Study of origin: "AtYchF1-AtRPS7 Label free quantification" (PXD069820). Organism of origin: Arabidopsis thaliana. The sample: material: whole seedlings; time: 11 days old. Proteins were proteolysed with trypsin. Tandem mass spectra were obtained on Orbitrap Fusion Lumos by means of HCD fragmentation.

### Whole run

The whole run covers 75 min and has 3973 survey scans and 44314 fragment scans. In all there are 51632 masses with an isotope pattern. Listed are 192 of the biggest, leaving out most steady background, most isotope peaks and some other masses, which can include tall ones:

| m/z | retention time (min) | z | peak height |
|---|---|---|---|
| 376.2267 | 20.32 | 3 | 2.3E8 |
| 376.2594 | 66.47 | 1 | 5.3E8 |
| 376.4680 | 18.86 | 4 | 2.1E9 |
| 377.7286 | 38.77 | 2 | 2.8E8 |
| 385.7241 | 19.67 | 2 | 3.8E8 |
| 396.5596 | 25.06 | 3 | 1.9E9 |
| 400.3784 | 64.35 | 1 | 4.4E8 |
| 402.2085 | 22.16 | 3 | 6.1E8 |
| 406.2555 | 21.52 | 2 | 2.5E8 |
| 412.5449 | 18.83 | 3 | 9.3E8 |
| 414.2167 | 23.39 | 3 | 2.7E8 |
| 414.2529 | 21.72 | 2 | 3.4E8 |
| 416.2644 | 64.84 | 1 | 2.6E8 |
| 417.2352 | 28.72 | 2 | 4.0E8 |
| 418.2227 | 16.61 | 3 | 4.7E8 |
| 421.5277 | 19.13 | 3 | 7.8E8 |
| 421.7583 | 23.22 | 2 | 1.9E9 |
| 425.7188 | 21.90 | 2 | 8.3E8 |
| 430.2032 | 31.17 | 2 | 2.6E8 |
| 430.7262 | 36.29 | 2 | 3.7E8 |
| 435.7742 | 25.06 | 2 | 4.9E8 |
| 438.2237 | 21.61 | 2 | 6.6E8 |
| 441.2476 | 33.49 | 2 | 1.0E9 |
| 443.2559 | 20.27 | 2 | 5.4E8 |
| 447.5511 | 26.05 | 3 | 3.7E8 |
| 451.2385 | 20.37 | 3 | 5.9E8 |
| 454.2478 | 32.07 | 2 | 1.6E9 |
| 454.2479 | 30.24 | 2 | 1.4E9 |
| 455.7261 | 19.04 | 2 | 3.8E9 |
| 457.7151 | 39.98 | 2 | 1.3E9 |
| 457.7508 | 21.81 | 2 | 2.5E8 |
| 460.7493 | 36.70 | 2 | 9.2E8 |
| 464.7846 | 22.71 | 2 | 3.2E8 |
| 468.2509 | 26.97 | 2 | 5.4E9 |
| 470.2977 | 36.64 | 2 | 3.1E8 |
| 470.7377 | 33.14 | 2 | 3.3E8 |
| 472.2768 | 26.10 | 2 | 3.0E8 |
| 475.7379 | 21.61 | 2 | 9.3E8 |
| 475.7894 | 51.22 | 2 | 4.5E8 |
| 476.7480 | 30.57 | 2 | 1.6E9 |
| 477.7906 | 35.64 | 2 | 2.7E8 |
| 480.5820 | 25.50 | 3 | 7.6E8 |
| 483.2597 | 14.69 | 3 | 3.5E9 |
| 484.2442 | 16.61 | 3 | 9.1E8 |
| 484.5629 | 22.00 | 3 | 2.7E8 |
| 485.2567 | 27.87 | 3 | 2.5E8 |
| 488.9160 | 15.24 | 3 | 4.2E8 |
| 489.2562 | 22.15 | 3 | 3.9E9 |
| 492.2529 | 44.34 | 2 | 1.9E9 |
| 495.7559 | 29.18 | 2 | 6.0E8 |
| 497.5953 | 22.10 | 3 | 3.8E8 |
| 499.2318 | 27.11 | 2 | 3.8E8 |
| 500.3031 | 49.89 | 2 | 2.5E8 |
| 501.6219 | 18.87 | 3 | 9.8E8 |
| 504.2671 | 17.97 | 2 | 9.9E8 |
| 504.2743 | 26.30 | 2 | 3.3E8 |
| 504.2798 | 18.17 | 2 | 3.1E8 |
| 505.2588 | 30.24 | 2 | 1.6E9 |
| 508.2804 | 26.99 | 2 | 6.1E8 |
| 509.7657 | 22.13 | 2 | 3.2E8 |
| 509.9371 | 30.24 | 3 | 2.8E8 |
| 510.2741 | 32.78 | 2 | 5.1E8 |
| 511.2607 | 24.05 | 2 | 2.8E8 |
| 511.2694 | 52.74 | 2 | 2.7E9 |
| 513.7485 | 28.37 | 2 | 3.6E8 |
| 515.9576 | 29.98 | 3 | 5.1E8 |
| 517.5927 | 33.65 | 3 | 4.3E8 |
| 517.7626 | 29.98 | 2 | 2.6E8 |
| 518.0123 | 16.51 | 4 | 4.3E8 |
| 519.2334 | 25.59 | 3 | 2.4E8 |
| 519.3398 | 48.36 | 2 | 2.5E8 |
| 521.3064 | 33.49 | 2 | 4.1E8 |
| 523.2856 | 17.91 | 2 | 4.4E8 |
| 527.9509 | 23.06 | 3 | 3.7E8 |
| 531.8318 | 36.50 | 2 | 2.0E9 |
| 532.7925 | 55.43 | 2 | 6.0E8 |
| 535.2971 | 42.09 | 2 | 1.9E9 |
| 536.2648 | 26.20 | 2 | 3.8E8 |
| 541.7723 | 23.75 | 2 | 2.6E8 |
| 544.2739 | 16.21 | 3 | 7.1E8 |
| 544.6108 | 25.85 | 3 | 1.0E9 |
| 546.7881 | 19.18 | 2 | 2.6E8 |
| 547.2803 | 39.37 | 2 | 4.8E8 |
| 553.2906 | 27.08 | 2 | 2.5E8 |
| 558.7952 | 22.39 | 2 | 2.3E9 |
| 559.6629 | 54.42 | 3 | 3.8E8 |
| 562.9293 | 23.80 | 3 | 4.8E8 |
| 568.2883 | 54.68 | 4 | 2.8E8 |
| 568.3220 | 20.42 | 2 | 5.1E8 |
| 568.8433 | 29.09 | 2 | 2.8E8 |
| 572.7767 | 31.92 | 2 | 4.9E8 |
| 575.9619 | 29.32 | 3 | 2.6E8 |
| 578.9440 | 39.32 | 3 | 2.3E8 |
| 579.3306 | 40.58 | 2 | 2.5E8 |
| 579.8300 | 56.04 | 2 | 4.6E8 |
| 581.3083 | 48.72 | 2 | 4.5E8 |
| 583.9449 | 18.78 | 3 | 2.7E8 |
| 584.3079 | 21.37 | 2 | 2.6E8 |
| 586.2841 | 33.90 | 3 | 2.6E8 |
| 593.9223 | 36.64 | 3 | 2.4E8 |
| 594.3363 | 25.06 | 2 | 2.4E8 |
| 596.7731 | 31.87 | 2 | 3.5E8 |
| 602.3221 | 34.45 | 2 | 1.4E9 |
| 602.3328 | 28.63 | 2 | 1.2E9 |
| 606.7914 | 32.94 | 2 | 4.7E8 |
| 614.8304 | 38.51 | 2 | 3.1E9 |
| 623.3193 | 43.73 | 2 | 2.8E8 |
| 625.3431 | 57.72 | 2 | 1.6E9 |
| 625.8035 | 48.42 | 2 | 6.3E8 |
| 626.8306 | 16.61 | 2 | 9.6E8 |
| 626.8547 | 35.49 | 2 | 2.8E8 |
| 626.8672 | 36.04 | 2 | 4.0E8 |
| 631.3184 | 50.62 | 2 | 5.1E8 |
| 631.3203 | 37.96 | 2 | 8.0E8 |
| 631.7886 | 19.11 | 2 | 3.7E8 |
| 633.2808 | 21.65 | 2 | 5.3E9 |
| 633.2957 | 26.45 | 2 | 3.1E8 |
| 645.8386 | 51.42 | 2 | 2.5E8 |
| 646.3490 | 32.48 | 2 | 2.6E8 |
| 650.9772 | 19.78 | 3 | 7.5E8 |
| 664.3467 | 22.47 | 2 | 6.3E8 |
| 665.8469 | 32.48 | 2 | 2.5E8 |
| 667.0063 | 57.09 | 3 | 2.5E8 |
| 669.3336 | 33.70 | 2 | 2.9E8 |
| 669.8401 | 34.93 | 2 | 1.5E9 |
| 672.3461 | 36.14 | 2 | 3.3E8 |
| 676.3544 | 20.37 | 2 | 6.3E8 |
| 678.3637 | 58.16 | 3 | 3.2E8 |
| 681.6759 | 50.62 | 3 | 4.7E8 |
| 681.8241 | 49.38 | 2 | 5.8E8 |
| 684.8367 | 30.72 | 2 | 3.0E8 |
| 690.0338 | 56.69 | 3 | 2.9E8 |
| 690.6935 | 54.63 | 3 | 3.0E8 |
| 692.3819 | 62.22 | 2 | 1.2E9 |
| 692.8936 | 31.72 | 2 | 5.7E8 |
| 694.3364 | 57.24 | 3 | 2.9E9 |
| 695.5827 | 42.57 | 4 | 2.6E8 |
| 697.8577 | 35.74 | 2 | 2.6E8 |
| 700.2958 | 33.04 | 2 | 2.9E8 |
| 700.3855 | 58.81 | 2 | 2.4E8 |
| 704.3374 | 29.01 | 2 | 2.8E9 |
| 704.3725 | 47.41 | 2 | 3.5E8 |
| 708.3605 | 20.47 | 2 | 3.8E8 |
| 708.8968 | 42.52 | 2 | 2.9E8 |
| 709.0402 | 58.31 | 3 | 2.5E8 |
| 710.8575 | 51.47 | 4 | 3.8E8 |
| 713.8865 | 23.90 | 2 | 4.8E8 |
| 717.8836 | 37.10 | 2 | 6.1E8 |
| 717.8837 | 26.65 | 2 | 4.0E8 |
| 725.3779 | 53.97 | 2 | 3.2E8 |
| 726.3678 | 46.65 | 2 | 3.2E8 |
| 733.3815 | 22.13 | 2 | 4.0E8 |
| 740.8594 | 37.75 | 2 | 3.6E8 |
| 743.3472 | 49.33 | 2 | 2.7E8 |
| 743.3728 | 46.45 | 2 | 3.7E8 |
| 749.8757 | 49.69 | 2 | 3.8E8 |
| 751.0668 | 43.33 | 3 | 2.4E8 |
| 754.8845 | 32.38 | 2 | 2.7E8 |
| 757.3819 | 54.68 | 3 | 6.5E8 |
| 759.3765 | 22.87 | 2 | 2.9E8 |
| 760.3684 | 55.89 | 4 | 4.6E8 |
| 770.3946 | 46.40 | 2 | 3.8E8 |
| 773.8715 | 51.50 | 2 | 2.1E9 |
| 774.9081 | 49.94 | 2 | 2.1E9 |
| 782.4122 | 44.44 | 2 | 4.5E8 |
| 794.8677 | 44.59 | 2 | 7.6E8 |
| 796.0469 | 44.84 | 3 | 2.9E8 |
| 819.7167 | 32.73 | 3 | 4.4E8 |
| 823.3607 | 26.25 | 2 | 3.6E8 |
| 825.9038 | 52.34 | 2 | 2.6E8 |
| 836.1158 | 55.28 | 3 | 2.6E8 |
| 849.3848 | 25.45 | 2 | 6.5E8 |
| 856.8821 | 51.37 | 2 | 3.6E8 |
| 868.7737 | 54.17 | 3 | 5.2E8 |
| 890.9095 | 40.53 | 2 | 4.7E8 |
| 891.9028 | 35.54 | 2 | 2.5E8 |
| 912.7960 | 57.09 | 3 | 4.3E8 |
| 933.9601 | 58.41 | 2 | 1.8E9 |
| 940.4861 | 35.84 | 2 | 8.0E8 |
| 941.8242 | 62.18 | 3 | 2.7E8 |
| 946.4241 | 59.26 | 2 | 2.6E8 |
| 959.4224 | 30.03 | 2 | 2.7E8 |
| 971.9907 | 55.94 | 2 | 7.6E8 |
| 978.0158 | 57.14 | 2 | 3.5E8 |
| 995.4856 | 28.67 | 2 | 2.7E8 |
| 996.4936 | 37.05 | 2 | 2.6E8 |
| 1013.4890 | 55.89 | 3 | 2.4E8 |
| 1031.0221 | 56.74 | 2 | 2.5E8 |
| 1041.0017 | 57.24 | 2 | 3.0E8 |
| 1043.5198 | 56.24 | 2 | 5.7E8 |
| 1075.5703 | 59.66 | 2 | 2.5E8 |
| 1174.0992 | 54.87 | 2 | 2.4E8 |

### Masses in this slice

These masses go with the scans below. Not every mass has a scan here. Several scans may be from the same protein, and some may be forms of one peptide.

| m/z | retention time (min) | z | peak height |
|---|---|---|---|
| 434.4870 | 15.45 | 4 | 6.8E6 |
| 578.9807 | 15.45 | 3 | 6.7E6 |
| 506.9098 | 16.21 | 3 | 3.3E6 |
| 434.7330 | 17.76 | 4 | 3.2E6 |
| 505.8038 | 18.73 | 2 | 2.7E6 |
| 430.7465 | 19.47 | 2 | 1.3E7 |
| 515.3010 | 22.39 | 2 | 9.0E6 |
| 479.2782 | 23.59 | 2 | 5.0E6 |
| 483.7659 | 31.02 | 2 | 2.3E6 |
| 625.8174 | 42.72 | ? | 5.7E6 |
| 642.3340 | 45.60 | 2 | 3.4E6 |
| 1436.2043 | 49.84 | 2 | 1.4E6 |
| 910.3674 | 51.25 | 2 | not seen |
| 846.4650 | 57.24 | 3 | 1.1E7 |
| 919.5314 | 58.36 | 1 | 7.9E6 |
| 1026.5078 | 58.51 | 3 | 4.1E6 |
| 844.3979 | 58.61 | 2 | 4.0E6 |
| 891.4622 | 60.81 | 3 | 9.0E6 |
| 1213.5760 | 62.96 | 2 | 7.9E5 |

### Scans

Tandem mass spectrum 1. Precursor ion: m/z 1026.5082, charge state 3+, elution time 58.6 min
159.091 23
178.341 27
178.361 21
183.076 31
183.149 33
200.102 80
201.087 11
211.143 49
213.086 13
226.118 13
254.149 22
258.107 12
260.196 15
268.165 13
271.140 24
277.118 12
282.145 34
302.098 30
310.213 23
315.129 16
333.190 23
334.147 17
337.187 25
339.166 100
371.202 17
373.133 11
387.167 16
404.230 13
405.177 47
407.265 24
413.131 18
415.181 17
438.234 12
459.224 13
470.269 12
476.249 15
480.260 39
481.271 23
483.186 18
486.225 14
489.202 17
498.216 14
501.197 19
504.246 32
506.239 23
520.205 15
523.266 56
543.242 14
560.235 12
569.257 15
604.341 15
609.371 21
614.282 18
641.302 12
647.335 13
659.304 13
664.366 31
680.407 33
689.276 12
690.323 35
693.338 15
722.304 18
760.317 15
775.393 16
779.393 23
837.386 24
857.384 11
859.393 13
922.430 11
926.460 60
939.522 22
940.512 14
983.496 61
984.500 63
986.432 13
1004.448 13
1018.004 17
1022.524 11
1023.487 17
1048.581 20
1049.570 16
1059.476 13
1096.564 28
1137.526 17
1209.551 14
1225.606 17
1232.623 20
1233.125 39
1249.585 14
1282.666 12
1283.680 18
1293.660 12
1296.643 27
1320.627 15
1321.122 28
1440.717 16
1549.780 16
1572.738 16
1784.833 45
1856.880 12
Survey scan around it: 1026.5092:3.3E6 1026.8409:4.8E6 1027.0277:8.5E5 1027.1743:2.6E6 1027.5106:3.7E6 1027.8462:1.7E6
Interpretation: AQADDLPLVGNKAPDFEAEAVFDQEFIK
Chance of being right: 0.99
What each peak is:
| m/z | ion |
|---|---|
| 183.076 | b2-NH3 |
| 200.102 | b2 |
| 260.196 | y2 |
| 271.140 | b3 |
| 302.098 | internal ADD |
| 310.213 | internal PLV |
| 315.129 | internal QAD |
| 371.202 | internal GNKA |
| 373.133 | internal DQE |
| 387.167 | internal QEF-H2O |
| 405.177 | internal QEF |
| 407.265 | y3 |
| 415.181 | internal ADDL |
| 483.186 | b5-H2O |
| 501.197 | b5 |
| 520.205 | internal FDQE |
| 560.235 | internal PDFEA |
| 609.371 | internal PLVGNK |
| 614.282 | b6 |
| 647.335 | b13++ |
| 664.366 | y5 |
| 689.276 | internal PDFEAE |
| 779.393 | y6 |
| 926.460 | y7 |
| 1096.564 | y9 |
| 1225.606 | y10 |
| 1232.623 | y22++ |
| 1233.125 | y22++ M+1 |
| 1296.643 | y11 |
| 1784.833 | y15 |

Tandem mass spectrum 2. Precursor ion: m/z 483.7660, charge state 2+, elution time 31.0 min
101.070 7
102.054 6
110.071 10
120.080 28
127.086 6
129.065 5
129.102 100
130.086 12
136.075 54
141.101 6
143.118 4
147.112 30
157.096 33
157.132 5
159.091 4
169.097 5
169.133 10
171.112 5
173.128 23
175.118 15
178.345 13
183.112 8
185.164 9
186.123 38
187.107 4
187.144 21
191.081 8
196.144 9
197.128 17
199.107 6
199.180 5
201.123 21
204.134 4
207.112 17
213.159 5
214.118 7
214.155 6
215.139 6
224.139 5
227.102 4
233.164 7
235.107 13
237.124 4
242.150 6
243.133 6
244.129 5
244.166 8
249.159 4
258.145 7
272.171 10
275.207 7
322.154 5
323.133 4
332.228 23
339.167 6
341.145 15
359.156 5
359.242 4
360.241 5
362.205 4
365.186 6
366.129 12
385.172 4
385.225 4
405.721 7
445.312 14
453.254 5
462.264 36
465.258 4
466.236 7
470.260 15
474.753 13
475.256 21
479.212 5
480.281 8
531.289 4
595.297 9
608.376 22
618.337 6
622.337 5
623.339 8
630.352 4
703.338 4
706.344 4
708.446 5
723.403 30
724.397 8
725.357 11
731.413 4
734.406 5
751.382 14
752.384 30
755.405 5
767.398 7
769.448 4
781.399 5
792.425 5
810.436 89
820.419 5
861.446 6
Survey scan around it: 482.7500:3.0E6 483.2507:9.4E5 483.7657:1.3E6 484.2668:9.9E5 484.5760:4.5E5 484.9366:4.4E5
Interpretation: [Carbamyl]-LSDYIGKK
Chance of being right: 0.80
What each peak is:
| m/z | ion |
|---|---|
| 129.102 | a1 |
| 130.086 | y1-NH3 |
| 136.075 | imm Y |
| 143.118 | internal IG-CO |
| 147.112 | y1 |
| 157.096 | b1 |
| 171.112 | internal IG |
| 186.123 | internal GK |
| 244.129 | b2 |
| 275.207 | y2 |
| 332.228 | y3 |
| 341.145 | b3-H2O |
| 359.156 | b3 |
| 362.205 | y6++ |
| 366.129 | internal SDY |
| 405.721 | y7++ |
| 445.312 | y4 |
| 475.256 | parent-NH3++ |
| 479.212 | internal SDYI |
| 608.376 | y5 |
| 723.403 | y6 |
| 792.425 | y7-H2O |
| 810.436 | y7 |
| 820.419 | b7 |

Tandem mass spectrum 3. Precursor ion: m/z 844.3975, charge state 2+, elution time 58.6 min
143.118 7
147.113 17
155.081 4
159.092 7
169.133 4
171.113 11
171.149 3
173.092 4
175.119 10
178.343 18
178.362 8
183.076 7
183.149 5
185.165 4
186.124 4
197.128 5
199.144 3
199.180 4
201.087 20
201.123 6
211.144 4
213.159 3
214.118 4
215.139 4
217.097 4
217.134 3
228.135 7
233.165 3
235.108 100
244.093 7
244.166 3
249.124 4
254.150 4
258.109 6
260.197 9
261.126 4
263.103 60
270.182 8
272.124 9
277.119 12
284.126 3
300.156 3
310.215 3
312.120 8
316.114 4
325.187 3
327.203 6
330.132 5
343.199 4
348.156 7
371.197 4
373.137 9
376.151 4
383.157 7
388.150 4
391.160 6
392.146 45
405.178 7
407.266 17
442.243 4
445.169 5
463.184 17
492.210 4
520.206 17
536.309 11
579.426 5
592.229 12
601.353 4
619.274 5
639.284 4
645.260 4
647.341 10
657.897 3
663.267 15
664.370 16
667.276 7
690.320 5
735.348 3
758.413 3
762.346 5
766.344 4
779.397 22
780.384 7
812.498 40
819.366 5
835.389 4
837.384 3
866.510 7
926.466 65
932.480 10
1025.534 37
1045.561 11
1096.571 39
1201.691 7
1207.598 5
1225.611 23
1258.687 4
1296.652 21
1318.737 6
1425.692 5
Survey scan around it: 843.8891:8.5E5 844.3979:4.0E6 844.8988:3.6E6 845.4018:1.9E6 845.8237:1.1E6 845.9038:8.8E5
Against scan 1, the neutral mass is about 1389.72 Da lighter. Recurring here: scan 1's y2, y3, y5, y6, y7, y9, y10 and y11.
Interpretation: DFEAEAVFDQEFIK
Chance of being right: 0.99
What each peak is:
| m/z | ion |
|---|---|
| 143.118 | internal AV-CO |
| 147.113 | y1 |
| 171.113 | internal AV |
| 173.092 | internal EA-CO |
| 183.076 | internal EA-H2O |
| 201.087 | internal EA |
| 235.108 | a2 |
| 244.093 | internal DQ |
| 249.124 | internal FE-CO |
| 258.109 | internal QE |
| 260.197 | y2 |
| 263.103 | b2 |
| 272.124 | internal AEA |
| 277.119 | internal FE |
| 300.156 | internal EAV |
| 312.120 | internal EAE-H2O |
| 330.132 | internal EAE |
| 348.156 | internal FEA |
| 373.137 | internal DQE |
| 391.160 | internal FDQ |
| 392.146 | b3 |
| 405.178 | internal QEF |
| 407.266 | y3 |
| 445.169 | b4-H2O |
| 463.184 | b4 |
| 520.206 | internal FDQE |
| 536.309 | y4 |
| 592.229 | b5 |
| 645.260 | b6-H2O |
| 647.341 | y5-NH3 |
| 663.267 | b6 |
| 664.370 | y5 |
| 779.397 | y6 |
| 835.389 | parent-H2O++ |
| 926.466 | y7 |
| 1025.534 | y8 |
| 1096.571 | y9 |
| 1207.598 | y10-H2O |
| 1225.611 | y10 |
| 1296.652 | y11 |
| 1425.692 | y12 |

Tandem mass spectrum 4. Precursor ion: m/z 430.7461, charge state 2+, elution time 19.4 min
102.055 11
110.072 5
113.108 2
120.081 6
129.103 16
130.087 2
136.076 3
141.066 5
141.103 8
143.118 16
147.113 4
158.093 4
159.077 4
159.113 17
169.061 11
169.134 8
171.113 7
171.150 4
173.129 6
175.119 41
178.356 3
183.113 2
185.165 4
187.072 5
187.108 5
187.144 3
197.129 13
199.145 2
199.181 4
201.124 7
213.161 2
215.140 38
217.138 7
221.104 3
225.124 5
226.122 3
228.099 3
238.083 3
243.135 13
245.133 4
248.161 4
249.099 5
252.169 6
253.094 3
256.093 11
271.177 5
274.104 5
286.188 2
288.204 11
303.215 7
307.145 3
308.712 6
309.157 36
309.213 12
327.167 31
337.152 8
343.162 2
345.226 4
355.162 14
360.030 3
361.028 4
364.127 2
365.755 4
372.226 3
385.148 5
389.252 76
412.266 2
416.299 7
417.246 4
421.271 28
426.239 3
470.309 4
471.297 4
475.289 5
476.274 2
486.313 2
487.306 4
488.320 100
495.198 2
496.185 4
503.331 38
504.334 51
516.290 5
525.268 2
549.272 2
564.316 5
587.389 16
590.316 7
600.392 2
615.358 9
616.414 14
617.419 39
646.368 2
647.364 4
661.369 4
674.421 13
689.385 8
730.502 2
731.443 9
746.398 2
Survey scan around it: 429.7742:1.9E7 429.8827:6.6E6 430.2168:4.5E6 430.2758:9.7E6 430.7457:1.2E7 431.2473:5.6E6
Interpretation: EGSVVTLR
Chance of being right: 0.99
What each peak is:
| m/z | ion |
|---|---|
| 102.055 | a1 |
| 158.093 | y1-NH3 |
| 159.077 | a2 |
| 169.061 | b2-H2O |
| 175.119 | y1 |
| 187.072 | b2 |
| 256.093 | b3-H2O |
| 271.177 | y2-NH3 |
| 274.104 | b3 |
| 288.204 | y2 |
| 355.162 | b4-H2O |
| 372.226 | y3-NH3 |
| 389.252 | y3 |
| 470.309 | y4-H2O |
| 471.297 | y4-NH3 |
| 488.320 | y4 |
| 587.389 | y5 |
| 674.421 | y6 |
| 731.443 | y7 |

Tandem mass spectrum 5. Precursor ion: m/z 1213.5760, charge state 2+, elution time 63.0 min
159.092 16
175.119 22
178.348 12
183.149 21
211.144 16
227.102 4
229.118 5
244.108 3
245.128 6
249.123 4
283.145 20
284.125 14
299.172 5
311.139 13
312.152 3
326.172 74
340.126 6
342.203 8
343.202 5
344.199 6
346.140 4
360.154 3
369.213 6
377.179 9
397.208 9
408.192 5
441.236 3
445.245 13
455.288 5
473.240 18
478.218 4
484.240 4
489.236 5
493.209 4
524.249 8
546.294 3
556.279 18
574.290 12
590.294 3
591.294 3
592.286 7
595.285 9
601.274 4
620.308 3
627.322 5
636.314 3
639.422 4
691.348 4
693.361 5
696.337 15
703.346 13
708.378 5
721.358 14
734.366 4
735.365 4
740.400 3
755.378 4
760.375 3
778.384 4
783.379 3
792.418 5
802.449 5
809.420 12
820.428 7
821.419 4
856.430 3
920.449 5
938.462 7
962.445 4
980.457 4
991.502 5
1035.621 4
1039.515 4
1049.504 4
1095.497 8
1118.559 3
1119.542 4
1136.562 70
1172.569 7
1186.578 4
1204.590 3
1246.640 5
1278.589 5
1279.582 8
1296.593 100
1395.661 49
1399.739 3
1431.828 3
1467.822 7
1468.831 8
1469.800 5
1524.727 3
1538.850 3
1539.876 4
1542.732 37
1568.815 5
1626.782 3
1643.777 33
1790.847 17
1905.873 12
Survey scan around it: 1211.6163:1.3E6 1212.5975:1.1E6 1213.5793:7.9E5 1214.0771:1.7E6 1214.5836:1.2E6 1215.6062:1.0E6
Interpretation: FYPLDFTFVC[Carbamidomethyl]PTEITAFSDR
Chance of being right: 0.99
What each peak is:
| m/z | ion |
|---|---|
| 175.119 | y1 |
| 183.149 | internal PL-CO |
| 211.144 | internal PL |
| 229.118 | internal LD |
| 249.123 | internal FT |
| 283.145 | a2 |
| 311.139 | b2 |
| 326.172 | internal PLD |
| 360.154 | y3-NH3 |
| 377.179 | y3 |
| 408.192 | b3 |
| 441.236 | internal PTEI |
| 473.240 | internal PLDF |
| 489.236 | internal YPLD |
| 524.249 | y4 |
| 574.290 | internal PLDFT |
| 595.285 | y5 |
| 696.337 | y6 |
| 721.358 | internal PLDFTF |
| 755.378 | a6 |
| 783.379 | b6 |
| 809.420 | y7 |
| 920.449 | y8-H2O |
| 938.462 | y8 |
| 1039.515 | y9 |
| 1049.504 | y18-H2O++ |
| 1118.559 | y10-H2O |
| 1119.542 | y10-NH3 |
| 1136.562 | y10 |
| 1278.589 | y11-H2O |
| 1296.593 | y11 |
| 1395.661 | y12 |
| 1524.727 | y13-H2O |
| 1542.732 | y13 |
| 1643.777 | y14 |
| 1790.847 | y15 |
| 1905.873 | y16 |

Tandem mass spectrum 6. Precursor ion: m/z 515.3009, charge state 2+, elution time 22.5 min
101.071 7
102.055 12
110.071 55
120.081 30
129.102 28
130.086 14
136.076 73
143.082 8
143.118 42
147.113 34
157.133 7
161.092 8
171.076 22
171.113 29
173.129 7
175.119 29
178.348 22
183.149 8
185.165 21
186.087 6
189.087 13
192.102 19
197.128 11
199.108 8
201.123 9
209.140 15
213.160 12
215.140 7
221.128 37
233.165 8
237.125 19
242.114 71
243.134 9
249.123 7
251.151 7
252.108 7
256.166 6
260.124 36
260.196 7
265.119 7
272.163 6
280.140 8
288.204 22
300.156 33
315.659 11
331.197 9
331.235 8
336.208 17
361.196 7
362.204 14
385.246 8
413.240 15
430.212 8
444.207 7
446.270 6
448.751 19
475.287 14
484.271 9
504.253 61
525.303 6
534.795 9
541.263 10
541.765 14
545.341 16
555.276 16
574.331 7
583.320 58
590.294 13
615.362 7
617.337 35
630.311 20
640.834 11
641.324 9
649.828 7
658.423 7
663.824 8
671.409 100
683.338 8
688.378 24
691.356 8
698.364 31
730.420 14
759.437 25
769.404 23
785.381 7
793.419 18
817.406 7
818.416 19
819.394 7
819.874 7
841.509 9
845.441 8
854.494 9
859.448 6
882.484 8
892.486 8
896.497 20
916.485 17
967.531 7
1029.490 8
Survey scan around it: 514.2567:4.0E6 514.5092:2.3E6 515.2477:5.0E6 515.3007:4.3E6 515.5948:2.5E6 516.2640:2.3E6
Interpretation: STAVPVINTK
Chance of being right: 0.99
What each peak is:
| m/z | ion |
|---|---|
| 129.102 | y1-H2O |
| 130.086 | y1-NH3 |
| 147.113 | y1 |
| 161.092 | a2 |
| 171.076 | b2-H2O |
| 189.087 | b2 |
| 242.114 | b3-H2O |
| 260.124 | b3 |
| 336.208 | y6++ |
| 362.204 | y3 |
| 475.287 | y4 |
| 525.303 | internal PVINT |
| 671.409 | y6 |
| 841.509 | y8 |

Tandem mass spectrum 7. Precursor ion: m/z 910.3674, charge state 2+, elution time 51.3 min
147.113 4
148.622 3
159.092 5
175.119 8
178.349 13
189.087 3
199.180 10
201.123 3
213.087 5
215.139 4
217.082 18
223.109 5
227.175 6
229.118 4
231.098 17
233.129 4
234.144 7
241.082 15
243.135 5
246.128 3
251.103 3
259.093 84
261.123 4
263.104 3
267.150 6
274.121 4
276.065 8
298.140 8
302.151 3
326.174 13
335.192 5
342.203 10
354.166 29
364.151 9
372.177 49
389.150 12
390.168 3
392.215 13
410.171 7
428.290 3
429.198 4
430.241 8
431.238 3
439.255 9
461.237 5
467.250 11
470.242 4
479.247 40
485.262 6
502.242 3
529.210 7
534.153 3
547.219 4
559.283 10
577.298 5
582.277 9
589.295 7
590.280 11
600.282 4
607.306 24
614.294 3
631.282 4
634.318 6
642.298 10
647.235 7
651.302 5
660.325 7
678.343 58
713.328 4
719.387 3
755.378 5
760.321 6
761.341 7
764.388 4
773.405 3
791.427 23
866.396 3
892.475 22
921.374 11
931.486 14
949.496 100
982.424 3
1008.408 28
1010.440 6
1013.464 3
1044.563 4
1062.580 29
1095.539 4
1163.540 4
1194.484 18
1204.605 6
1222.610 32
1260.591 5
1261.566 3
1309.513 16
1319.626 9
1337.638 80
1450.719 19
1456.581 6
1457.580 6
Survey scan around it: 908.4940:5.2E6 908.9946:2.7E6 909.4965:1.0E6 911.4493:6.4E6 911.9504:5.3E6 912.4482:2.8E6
Interpretation: TDFFDWSC[Carbamidomethyl]SDESPAR
Chance of being right: 0.99
What each peak is:
| m/z | ion |
|---|---|
| 159.092 | imm W |
| 175.119 | y1 |
| 189.087 | a2 |
| 217.082 | b2 |
| 364.151 | b3 |
| 430.241 | y4 |
| 559.283 | y5 |
| 761.341 | y7 |
| 921.374 | y8 |
| 1008.408 | y9 |
| 1194.484 | y10 |
| 1309.513 | y11 |
| 1456.581 | y12 |
| 1457.580 | y12 M+1 |

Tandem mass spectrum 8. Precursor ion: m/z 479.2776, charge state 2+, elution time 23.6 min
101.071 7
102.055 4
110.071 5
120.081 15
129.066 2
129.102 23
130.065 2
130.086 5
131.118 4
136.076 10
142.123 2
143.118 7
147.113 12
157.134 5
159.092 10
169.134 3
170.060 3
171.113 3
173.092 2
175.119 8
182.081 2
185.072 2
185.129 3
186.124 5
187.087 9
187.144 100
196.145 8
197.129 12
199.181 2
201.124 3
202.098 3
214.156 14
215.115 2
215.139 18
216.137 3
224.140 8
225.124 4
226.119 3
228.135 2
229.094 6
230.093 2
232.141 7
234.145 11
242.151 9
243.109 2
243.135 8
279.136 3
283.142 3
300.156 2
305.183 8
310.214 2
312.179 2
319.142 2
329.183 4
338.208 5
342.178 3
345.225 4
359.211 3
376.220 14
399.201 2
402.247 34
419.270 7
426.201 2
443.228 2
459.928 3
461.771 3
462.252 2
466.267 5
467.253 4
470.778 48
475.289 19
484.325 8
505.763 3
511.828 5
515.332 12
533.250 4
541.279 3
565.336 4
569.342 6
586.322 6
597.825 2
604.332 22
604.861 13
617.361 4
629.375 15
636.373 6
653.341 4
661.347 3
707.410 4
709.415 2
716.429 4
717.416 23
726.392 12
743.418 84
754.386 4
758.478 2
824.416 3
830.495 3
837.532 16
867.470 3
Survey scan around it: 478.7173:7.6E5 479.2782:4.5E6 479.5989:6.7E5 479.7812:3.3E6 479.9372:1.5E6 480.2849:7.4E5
Interpretation: TINNLGIGR
Chance of being right: 0.99
What each peak is:
| m/z | ion |
|---|---|
| 175.119 | y1 |
| 187.144 | a2 |
| 197.129 | b2-H2O |
| 215.115 | y2-NH3 |
| 215.139 | b2 |
| 228.135 | internal GIG |
| 232.141 | y2 |
| 329.183 | b3 |
| 342.178 | internal INN |
| 345.225 | y3 |
| 399.201 | internal NNLG |
| 402.247 | y4 |
| 426.201 | b4-NH3 |
| 443.228 | b4 |
| 515.332 | y5 |
| 629.375 | y6 |
| 726.392 | y7-NH3 |
| 743.418 | y7 |

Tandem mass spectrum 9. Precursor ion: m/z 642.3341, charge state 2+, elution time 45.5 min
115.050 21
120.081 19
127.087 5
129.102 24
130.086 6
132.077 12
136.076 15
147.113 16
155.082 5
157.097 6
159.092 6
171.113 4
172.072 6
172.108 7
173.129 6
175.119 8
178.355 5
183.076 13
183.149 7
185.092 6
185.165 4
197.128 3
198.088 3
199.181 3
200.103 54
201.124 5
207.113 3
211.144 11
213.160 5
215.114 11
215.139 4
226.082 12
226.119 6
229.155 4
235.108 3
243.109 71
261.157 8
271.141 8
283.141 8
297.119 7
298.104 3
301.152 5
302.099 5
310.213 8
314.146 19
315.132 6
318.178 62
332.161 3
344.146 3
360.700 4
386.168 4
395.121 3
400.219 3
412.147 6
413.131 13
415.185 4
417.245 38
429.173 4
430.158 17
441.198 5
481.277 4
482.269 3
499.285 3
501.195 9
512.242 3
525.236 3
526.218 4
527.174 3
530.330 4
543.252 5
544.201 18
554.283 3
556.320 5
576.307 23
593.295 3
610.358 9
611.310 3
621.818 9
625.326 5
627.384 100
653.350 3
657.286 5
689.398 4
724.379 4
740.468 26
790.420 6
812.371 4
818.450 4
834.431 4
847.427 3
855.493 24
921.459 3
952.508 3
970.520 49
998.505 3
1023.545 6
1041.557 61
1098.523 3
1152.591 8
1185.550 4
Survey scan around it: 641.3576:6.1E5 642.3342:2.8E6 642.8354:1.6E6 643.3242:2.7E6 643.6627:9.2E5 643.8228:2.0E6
Interpretation: [Carbamyl]-AQADDLPLVGNK
Chance of being right: 0.75
What each peak is:
| m/z | ion |
|---|---|
| 115.050 | b1 |
| 129.102 | y1-H2O |
| 130.086 | y1-NH3 |
| 147.113 | y1 |
| 157.097 | internal VG |
| 172.072 | internal GN |
| 172.108 | internal QA-CO |
| 183.149 | internal LP-CO |
| 185.165 | internal LV-CO |
| 200.103 | internal QA |
| 211.144 | internal LP |
| 213.160 | internal LV |
| 215.114 | a2 |
| 226.082 | b2-NH3 |
| 243.109 | b2 |
| 261.157 | y2 |
| 271.141 | internal VGN |
| 297.119 | b3-NH3 |
| 301.152 | y3-NH3 |
| 302.099 | internal ADD |
| 310.213 | internal PLV |
| 314.146 | b3 |
| 315.132 | internal QAD |
| 318.178 | y3 |
| 344.146 | internal DDL |
| 400.219 | y4-NH3 |
| 412.147 | b4-NH3 |
| 415.185 | internal ADDL |
| 417.245 | y4 |
| 429.173 | b4 |
| 430.158 | internal QADD |
| 441.198 | internal DDLP |
| 481.277 | internal PLVGN |
| 527.174 | b5-NH3 |
| 530.330 | y5 |
| 544.201 | b5 |
| 576.307 | y11-H2O++ |
| 610.358 | y6-NH3 |
| 627.384 | y6 |
| 657.286 | b6 |
| 740.468 | y7 |
| 855.493 | y8 |
| 952.508 | y9-H2O |
| 970.520 | y9 |
| 1023.545 | y10-H2O |
| 1041.557 | y10 |
| 1152.591 | y11-NH3 |

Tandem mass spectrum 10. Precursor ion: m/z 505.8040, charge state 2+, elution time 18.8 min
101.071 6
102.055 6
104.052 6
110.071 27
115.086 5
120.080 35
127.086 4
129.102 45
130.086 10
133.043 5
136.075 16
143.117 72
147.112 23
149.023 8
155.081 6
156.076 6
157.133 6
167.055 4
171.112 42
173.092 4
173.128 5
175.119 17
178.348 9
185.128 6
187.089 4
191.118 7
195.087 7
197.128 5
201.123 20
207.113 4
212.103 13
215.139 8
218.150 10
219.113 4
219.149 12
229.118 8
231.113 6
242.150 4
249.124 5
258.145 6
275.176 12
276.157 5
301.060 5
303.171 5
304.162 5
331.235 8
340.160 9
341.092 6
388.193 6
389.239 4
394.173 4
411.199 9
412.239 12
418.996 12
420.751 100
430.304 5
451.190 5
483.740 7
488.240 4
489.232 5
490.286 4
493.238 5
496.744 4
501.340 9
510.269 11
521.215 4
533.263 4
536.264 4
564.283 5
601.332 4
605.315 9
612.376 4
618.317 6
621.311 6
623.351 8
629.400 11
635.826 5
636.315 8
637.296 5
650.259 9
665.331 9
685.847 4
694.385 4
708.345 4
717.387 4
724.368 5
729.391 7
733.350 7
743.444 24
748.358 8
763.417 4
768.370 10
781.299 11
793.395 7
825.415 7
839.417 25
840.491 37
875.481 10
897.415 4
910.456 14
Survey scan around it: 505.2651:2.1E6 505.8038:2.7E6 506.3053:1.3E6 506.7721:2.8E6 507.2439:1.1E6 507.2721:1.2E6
Interpretation: AVPNQAVLAK
Chance of being right: 0.99
What each peak is:
| m/z | ion |
|---|---|
| 101.071 | imm Q |
| 129.102 | y1-H2O |
| 130.086 | y1-NH3 |
| 143.117 | a2 |
| 147.112 | y1 |
| 171.112 | b2 |
| 201.123 | y2-NH3 |
| 218.150 | y2 |
| 331.235 | y3 |
| 340.160 | internal PNQ |
| 411.199 | internal PNQA |
| 412.239 | y8-NH3++ |
| 420.751 | y8++ |
| 430.304 | y4 |
| 493.238 | b5-NH3 |
| 501.340 | y5 |
| 510.269 | b5 |
| 564.283 | b6-NH3 |
| 612.376 | y6-NH3 |
| 623.351 | internal PNQAVL |
| 629.400 | y6 |
| 743.444 | y7 |
| 840.491 | y8 |
Likely co-fragmented peptide: VAAYDTIEK (2+), giving b3 242.150, y2 276.157, y3 389.239, y4 490.286, y5 605.315, y7 839.417, y8 910.456

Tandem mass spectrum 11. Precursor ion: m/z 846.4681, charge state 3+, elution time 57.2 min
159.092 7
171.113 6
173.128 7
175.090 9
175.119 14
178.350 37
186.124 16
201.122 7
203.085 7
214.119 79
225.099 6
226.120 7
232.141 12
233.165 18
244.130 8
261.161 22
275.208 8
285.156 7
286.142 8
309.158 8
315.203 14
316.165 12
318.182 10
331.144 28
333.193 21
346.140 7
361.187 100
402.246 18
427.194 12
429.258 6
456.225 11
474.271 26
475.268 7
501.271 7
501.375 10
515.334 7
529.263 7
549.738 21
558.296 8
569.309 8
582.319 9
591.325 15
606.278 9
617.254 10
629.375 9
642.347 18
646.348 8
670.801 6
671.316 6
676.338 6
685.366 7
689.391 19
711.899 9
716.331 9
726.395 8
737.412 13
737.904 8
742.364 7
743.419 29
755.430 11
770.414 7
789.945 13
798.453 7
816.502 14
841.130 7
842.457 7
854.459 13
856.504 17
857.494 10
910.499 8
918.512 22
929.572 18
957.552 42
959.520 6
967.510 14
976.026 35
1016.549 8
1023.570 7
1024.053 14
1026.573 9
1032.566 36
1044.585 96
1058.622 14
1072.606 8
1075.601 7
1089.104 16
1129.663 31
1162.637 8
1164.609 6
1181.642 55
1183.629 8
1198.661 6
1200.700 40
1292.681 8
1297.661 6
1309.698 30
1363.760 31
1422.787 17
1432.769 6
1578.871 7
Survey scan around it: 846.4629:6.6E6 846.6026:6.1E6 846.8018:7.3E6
Compared with scan 8, this peptide measures about 1579.84 Da heavier. The peaks in common include that scan's y1, y2, y4, y5, y6 and y7.
Interpretation: [Carbamyl]-GLFIIDKEGVIQHSTINNLGIGR
Chance of being right: 0.85
What each peak is:
| m/z | ion |
|---|---|
| 171.113 | internal LG |
| 175.119 | y1 |
| 186.124 | a2 |
| 214.119 | b2 |
| 225.099 | internal HS |
| 232.141 | y2 |
| 233.165 | internal LF-CO |
| 244.130 | internal DK |
| 261.161 | internal LF |
| 285.156 | internal NLG |
| 286.142 | internal EGV |
| 333.193 | a3 |
| 361.187 | b3 |
| 402.246 | y4 |
| 474.271 | b4 |
| 515.334 | y5 |
| 582.319 | y11-H2O++ |
| 591.325 | y11++ |
| 629.375 | y6 |
| 646.348 | y12-H2O++ |
| 711.899 | y13++ |
| 726.395 | y7-NH3 |
| 743.419 | y7 |
| 789.945 | y15++ |
| 854.459 | y16++ |
| 856.504 | y8 |
| 918.512 | y17++ |
| 957.552 | y9 |
| 959.520 | b8 |
| 967.510 | y18-NH3++ |
| 976.026 | y18++ |
| 1016.549 | b9 |
| 1023.570 | y19-H2O++ |
| 1024.053 | y19-NH3++ |
| 1026.573 | y10-H2O |
| 1032.566 | y19++ |
| 1044.585 | y10 |
| 1089.104 | y20++ |
| 1162.637 | y21++ |
| 1164.609 | y11-NH3 |
| 1181.642 | y11 |
| 1292.681 | y12-NH3 |
| 1309.698 | y12 |
| 1422.787 | y13 |
| 1578.871 | y15 |

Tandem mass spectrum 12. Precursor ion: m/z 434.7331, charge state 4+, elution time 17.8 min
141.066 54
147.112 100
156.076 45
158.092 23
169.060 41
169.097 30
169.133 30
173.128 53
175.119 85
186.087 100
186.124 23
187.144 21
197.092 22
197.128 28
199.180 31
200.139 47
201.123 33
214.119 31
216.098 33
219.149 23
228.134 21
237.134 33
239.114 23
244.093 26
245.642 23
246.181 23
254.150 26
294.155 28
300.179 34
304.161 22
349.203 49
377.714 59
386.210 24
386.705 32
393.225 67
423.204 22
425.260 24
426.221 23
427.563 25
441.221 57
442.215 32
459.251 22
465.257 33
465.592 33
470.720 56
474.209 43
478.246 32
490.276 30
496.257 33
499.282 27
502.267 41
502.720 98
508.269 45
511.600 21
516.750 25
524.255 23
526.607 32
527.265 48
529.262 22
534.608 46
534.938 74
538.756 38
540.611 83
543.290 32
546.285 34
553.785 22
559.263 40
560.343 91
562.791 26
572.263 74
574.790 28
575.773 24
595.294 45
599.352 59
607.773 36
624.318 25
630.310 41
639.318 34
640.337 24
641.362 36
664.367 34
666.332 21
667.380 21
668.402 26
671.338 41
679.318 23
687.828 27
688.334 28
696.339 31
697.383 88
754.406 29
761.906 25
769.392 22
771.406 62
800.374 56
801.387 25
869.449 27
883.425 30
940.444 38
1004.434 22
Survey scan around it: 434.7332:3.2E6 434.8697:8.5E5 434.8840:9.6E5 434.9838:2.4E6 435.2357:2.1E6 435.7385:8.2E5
Interpretation: VNELRPGTN[Deamidated]GHSLNVK
Chance of being right: 0.99
What each peak is:
| m/z | ion |
|---|---|
| 147.112 | y1 |
| 186.124 | a2 |
| 197.092 | b2-NH3 |
| 214.119 | b2 |
| 246.181 | y2 |
| 349.203 | y6++ |
| 377.714 | y7++ |
| 426.221 | y8-H2O++ |
| 427.563 | y12+++ |
| 465.257 | y13+++ |
| 465.592 | y13+++ M+1 |
| 508.269 | y14+++ |
| 546.285 | y15+++ |
| 553.785 | y11-H2O++ |
| 560.343 | y5 |
| 562.791 | y11++ |
| 697.383 | y13++ |
| 761.906 | y14++ |
| 869.449 | y8 |

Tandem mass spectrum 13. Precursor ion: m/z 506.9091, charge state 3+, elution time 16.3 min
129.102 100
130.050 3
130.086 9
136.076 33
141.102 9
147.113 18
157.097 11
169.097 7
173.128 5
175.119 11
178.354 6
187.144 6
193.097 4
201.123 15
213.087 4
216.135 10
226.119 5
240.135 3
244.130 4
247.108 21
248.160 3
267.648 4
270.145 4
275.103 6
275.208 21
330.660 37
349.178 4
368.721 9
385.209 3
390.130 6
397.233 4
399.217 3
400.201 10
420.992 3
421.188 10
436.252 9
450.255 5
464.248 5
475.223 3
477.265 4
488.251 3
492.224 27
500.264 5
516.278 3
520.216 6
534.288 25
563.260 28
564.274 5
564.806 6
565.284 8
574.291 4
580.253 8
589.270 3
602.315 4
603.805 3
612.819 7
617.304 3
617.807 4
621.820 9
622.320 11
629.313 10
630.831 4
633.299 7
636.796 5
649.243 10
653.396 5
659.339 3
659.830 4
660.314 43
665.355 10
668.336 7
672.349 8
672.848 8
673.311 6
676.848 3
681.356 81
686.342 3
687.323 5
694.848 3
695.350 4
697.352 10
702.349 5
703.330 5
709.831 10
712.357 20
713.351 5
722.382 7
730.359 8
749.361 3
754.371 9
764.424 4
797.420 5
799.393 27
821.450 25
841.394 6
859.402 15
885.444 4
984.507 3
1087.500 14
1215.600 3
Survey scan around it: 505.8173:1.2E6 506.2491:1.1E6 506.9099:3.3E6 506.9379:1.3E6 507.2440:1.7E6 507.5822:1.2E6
Interpretation: KLEEETEPAAMDR
Chance of being right: 0.99
What each peak is:
| m/z | ion |
|---|---|
| 175.119 | y1 |
| 240.135 | internal PAA |
| 330.660 | y6++ |
| 421.188 | y3 |
| 492.224 | y4 |
| 563.260 | y5 |
| 629.313 | b5 |
| 660.314 | y6 |
| 712.357 | b6-H2O |
| 730.359 | b6 |
| 841.394 | b7-H2O |
| 859.402 | b7 |

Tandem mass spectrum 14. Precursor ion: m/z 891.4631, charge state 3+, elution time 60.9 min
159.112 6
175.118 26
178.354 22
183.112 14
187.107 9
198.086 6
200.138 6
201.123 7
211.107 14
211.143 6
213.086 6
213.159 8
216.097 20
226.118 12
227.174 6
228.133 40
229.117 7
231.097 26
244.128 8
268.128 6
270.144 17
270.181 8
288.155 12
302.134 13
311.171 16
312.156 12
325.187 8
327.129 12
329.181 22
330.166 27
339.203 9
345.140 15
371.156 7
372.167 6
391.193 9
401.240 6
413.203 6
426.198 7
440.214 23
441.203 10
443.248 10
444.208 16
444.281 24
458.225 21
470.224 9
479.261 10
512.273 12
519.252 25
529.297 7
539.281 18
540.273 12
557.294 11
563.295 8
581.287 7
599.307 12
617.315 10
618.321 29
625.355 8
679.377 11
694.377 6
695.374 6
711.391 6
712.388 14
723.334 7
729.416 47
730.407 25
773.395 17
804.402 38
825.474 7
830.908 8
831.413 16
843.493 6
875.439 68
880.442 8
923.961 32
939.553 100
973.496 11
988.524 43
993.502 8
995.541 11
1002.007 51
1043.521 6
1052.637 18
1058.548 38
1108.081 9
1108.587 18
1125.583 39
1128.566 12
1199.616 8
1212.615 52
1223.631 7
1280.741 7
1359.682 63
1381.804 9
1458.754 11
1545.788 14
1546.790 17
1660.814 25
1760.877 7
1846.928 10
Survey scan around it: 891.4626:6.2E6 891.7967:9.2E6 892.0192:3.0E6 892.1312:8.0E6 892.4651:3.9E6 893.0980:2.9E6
Interpretation: LNTEVLGVSVDSVFSHLAWVQTDR
Chance of being right: 0.99
What each peak is:
| m/z | ion |
|---|---|
| 159.112 | internal VS-CO |
| 175.118 | y1 |
| 187.107 | internal VS |
| 198.086 | internal NT-H2O |
| 200.138 | a2 |
| 201.123 | internal EV-CO |
| 211.107 | b2-NH3 |
| 213.086 | internal TE-H2O |
| 213.159 | internal VL |
| 216.097 | internal NT |
| 226.118 | internal GVS-H2O |
| 228.133 | b2 |
| 229.117 | internal EV |
| 231.097 | internal TE |
| 244.128 | internal GVS |
| 270.181 | internal VLG |
| 302.134 | internal SVD |
| 311.171 | b3-H2O |
| 312.156 | b3-NH3 |
| 327.129 | internal NTE-H2O |
| 329.181 | b3 |
| 330.166 | internal TEV |
| 345.140 | internal NTE |
| 372.167 | internal FSH |
| 391.193 | y3 |
| 440.214 | b4-H2O |
| 441.203 | b4-NH3 |
| 443.248 | internal TEVL |
| 444.208 | internal NTEV |
| 458.225 | b4 |
| 519.252 | y4 |
| 529.297 | a5 |
| 539.281 | b5-H2O |
| 540.273 | b5-NH3 |
| 557.294 | b5 |
| 563.295 | y9++ |
| 618.321 | y5 |
| 773.395 | y13++ |
| 804.402 | y6 |
| 830.908 | y14++ |
| 875.439 | y7 |
| 880.442 | y15++ |
| 923.961 | y16++ |
| 973.496 | y17++ |
| 988.524 | y8 |
| 995.541 | b10-NH3 |
| 1002.007 | y18++ |
| 1058.548 | y19++ |
| 1108.081 | y20++ |
| 1108.587 | y20++ M+1 |
| 1125.583 | y9 |
| 1212.615 | y10 |
| 1359.682 | y11 |
| 1458.754 | y12 |
| 1545.788 | y13 |
| 1546.790 | y13 M+1 |
| 1660.814 | y14 |
| 1846.928 | y16 |

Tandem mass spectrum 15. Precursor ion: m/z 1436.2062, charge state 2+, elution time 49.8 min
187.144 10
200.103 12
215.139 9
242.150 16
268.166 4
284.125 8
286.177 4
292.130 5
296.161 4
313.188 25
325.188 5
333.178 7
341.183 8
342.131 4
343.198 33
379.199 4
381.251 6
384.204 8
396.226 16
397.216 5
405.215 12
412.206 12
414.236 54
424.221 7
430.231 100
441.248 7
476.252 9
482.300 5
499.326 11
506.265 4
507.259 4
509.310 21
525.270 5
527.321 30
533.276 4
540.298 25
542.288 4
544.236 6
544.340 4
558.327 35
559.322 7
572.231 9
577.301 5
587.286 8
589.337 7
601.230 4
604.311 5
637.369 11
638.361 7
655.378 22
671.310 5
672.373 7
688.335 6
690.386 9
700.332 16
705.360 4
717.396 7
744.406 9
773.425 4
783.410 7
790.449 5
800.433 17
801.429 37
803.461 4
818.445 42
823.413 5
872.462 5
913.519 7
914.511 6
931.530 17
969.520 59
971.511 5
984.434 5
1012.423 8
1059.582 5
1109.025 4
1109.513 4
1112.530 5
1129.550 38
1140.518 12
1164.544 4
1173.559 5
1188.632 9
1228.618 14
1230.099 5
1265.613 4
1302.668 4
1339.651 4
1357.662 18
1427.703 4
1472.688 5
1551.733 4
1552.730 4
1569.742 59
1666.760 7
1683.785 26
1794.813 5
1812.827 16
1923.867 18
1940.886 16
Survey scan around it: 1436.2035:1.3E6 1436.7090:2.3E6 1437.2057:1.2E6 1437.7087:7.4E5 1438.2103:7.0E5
Interpretation: TLQALQYIQENPDEVC[Carbamidomethyl]PAGWKPGEK
Chance of being right: 0.99
What each peak is:
| m/z | ion |
|---|---|
| 187.144 | a2 |
| 200.103 | internal QA |
| 215.139 | b2 |
| 242.150 | internal LQ |
| 284.125 | internal PGE |
| 292.130 | internal QY |
| 313.188 | internal LQA |
| 325.188 | b3-H2O |
| 333.178 | y3 |
| 342.131 | internal PDE |
| 343.198 | b3 |
| 396.226 | b4-H2O |
| 405.215 | internal LQY |
| 414.236 | b4 |
| 430.231 | y4 |
| 441.248 | internal QALQ |
| 476.252 | internal ALQY |
| 499.326 | a5 |
| 509.310 | b5-H2O |
| 527.321 | b5 |
| 533.276 | internal QYIQ |
| 540.298 | internal PAGWK |
| 558.327 | y5 |
| 601.230 | internal PDEVC[Carbamidomethyl] |
| 637.369 | b6-H2O |
| 655.378 | b6 |
| 744.406 | y6 |
| 783.410 | y7-H2O |
| 790.449 | a7 |
| 800.433 | b7-H2O |
| 801.429 | y7 |
| 818.445 | b7 |
| 872.462 | y8 |
| 913.519 | b8-H2O |
| 931.530 | b8 |
| 969.520 | y9 |
| 1059.582 | b9 |
| 1109.025 | y19++ |
| 1112.530 | y10-NH3 |
| 1129.550 | y10 |
| 1164.544 | y20-NH3++ |
| 1188.632 | b10 |
| 1228.618 | y11 |
| 1302.668 | b11 |
| 1339.651 | y12-H2O |
| 1357.662 | y12 |
| 1427.703 | parent-NH3++ |
| 1472.688 | y13 |
| 1551.733 | y14-H2O |
| 1552.730 | y14-H2O M+1 |
| 1569.742 | y14 |
| 1666.760 | y15-NH3 |
| 1683.785 | y15 |
| 1794.813 | y16-H2O |
| 1812.827 | y16 |
| 1923.867 | y17-NH3 |
| 1940.886 | y17 |

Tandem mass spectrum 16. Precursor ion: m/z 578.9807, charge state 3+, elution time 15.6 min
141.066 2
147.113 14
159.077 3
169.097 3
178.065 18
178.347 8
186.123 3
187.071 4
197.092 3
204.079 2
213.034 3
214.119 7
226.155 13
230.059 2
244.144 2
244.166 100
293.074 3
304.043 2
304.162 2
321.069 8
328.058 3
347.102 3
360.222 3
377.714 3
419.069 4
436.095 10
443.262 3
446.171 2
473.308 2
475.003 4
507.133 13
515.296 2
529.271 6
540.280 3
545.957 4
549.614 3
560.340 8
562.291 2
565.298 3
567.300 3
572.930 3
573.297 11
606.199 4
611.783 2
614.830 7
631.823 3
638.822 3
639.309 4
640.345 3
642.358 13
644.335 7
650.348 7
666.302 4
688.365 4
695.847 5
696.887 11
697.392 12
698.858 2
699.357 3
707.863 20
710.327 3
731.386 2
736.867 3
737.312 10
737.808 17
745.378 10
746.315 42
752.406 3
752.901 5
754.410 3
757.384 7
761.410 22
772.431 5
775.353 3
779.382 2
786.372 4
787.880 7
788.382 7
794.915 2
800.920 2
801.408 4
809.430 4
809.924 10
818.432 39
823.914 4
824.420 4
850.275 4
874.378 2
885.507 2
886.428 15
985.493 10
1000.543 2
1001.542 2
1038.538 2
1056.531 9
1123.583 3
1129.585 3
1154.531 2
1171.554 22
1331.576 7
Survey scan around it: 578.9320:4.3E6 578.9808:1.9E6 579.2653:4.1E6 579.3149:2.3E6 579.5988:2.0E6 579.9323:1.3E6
Against scan 12, this peptide measures about 0.98 Da lighter. Recurring here: that scan's b2, y1, y5 and y7++. Shifted by that mass, divided by the ion's charge: scan 12's y11++ to 562.291, y13++ to 696.887, y14++ to 761.410, y15+++ to 545.957.
Interpretation: VNELRPGTNGHSLNVK
Chance of being right: 0.99
What each peak is:
| m/z | ion |
|---|---|
| 147.113 | y1 |
| 186.123 | a2 |
| 197.092 | b2-NH3 |
| 214.119 | b2 |
| 360.222 | y3 |
| 377.714 | y7++ |
| 473.308 | y4 |
| 545.957 | y15+++ |
| 560.340 | y5 |
| 562.291 | y11++ |
| 573.297 | parent-NH3+++ |
| 631.823 | b12++ |
| 640.345 | y12++ |
| 688.365 | b13++ |
| 696.887 | y13++ |
| 697.392 | y6 |
| 736.867 | b14-NH3++ |
| 745.378 | b14++ |
| 752.406 | y14-H2O++ |
| 752.901 | y14-NH3++ |
| 754.410 | y7 |
| 761.410 | y14++ |
| 794.915 | b15++ |
| 809.430 | y15-H2O++ |
| 809.924 | y15-NH3++ |
| 818.432 | y15++ |
| 1038.538 | b10 |
| 1123.583 | y11 |
Likely co-fragmented peptide: C[Carbamidomethyl]C[Carbamidomethyl]DAVEDIKERDPK (3+), giving y2 244.166, b2 321.069, b3 436.095, b4 507.133, y4 515.296, b5 606.199, y5 644.335, y6 772.431, b7 850.275, y8 1000.543, y9 1129.585

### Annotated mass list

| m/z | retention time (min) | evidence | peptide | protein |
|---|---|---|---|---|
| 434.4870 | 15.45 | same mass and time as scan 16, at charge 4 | VNELRPGTNGHSLNVK | F20B24.1 (Q9SGZ2) |
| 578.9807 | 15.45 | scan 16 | VNELRPGTNGHSLNVK | F20B24.1 (Q9SGZ2) |
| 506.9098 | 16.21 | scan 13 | KLEEETEPAAMDR | MBF1C |
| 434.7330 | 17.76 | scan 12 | VNELRPGTN[Deamidated]GHSLNVK | F20B24.1 (Q9SGZ2) |
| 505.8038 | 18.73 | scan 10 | AVPNQAVLAK | MBF1C |
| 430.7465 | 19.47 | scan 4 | EGSVVTLR | F20B24.1 (Q9SGZ2) |
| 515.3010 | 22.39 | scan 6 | STAVPVINTK | MBF1C |
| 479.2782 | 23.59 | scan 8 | TINNLGIGR | BAS1 (or a close relative) |
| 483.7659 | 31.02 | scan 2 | [Carbamyl]-LSDYIGKK (uncertain) | BAS1, if the peptide is right |
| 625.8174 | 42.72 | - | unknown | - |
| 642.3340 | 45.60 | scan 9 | [Carbamyl]-AQADDLPLVGNK (uncertain) | BAS1 (or a close relative), if the peptide is right |
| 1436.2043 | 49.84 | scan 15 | TLQALQYIQENPDEVC[Carbamidomethyl]PAGWKPGEK | BAS1 |
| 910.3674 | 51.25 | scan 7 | TDFFDWSC[Carbamidomethyl]SDESPAR | Pyruvate kinase (A0A178UH02) |
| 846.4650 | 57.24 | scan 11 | [Carbamyl]-GLFIIDKEGVIQHSTINNLGIGR | BAS1 (or a close relative) |
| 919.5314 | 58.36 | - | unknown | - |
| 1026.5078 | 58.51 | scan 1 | AQADDLPLVGNKAPDFEAEAVFDQEFIK | BAS1 (or a close relative) |
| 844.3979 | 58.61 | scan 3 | DFEAEAVFDQEFIK | BAS1 (or a close relative) |
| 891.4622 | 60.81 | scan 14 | LNTEVLGVSVDSVFSHLAWVQTDR | BAS1 (or a close relative) |
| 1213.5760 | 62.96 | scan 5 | FYPLDFTFVC[Carbamidomethyl]PTEITAFSDR | BAS1 (or a close relative) |

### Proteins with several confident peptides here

- Scans 1, 3, 5, 8, 11, 14 and 15: 7 peptides of 2-Cys peroxiredoxin BAS1, chloroplastic (BAS1, Q96291). These scans cover residues 67-94, 110-129, 136-159, 196-218 and 226-250 of its 266 residues. 6 of the peptides could also come from a close relative. Scans 2 and 9 may belong here too.
- Scans 4, 12 and 16: 2 peptides of F20B24.1 (Q9SGZ2). These scans cover residues 30-45 and 124-131 of its 181 residues.
- Scans 6, 10 and 13: 3 peptides of Multiprotein-bridging factor 1c (MBF1C, Q9LV58). These scans cover residues 60-82 and 124-133 of its 148 residues.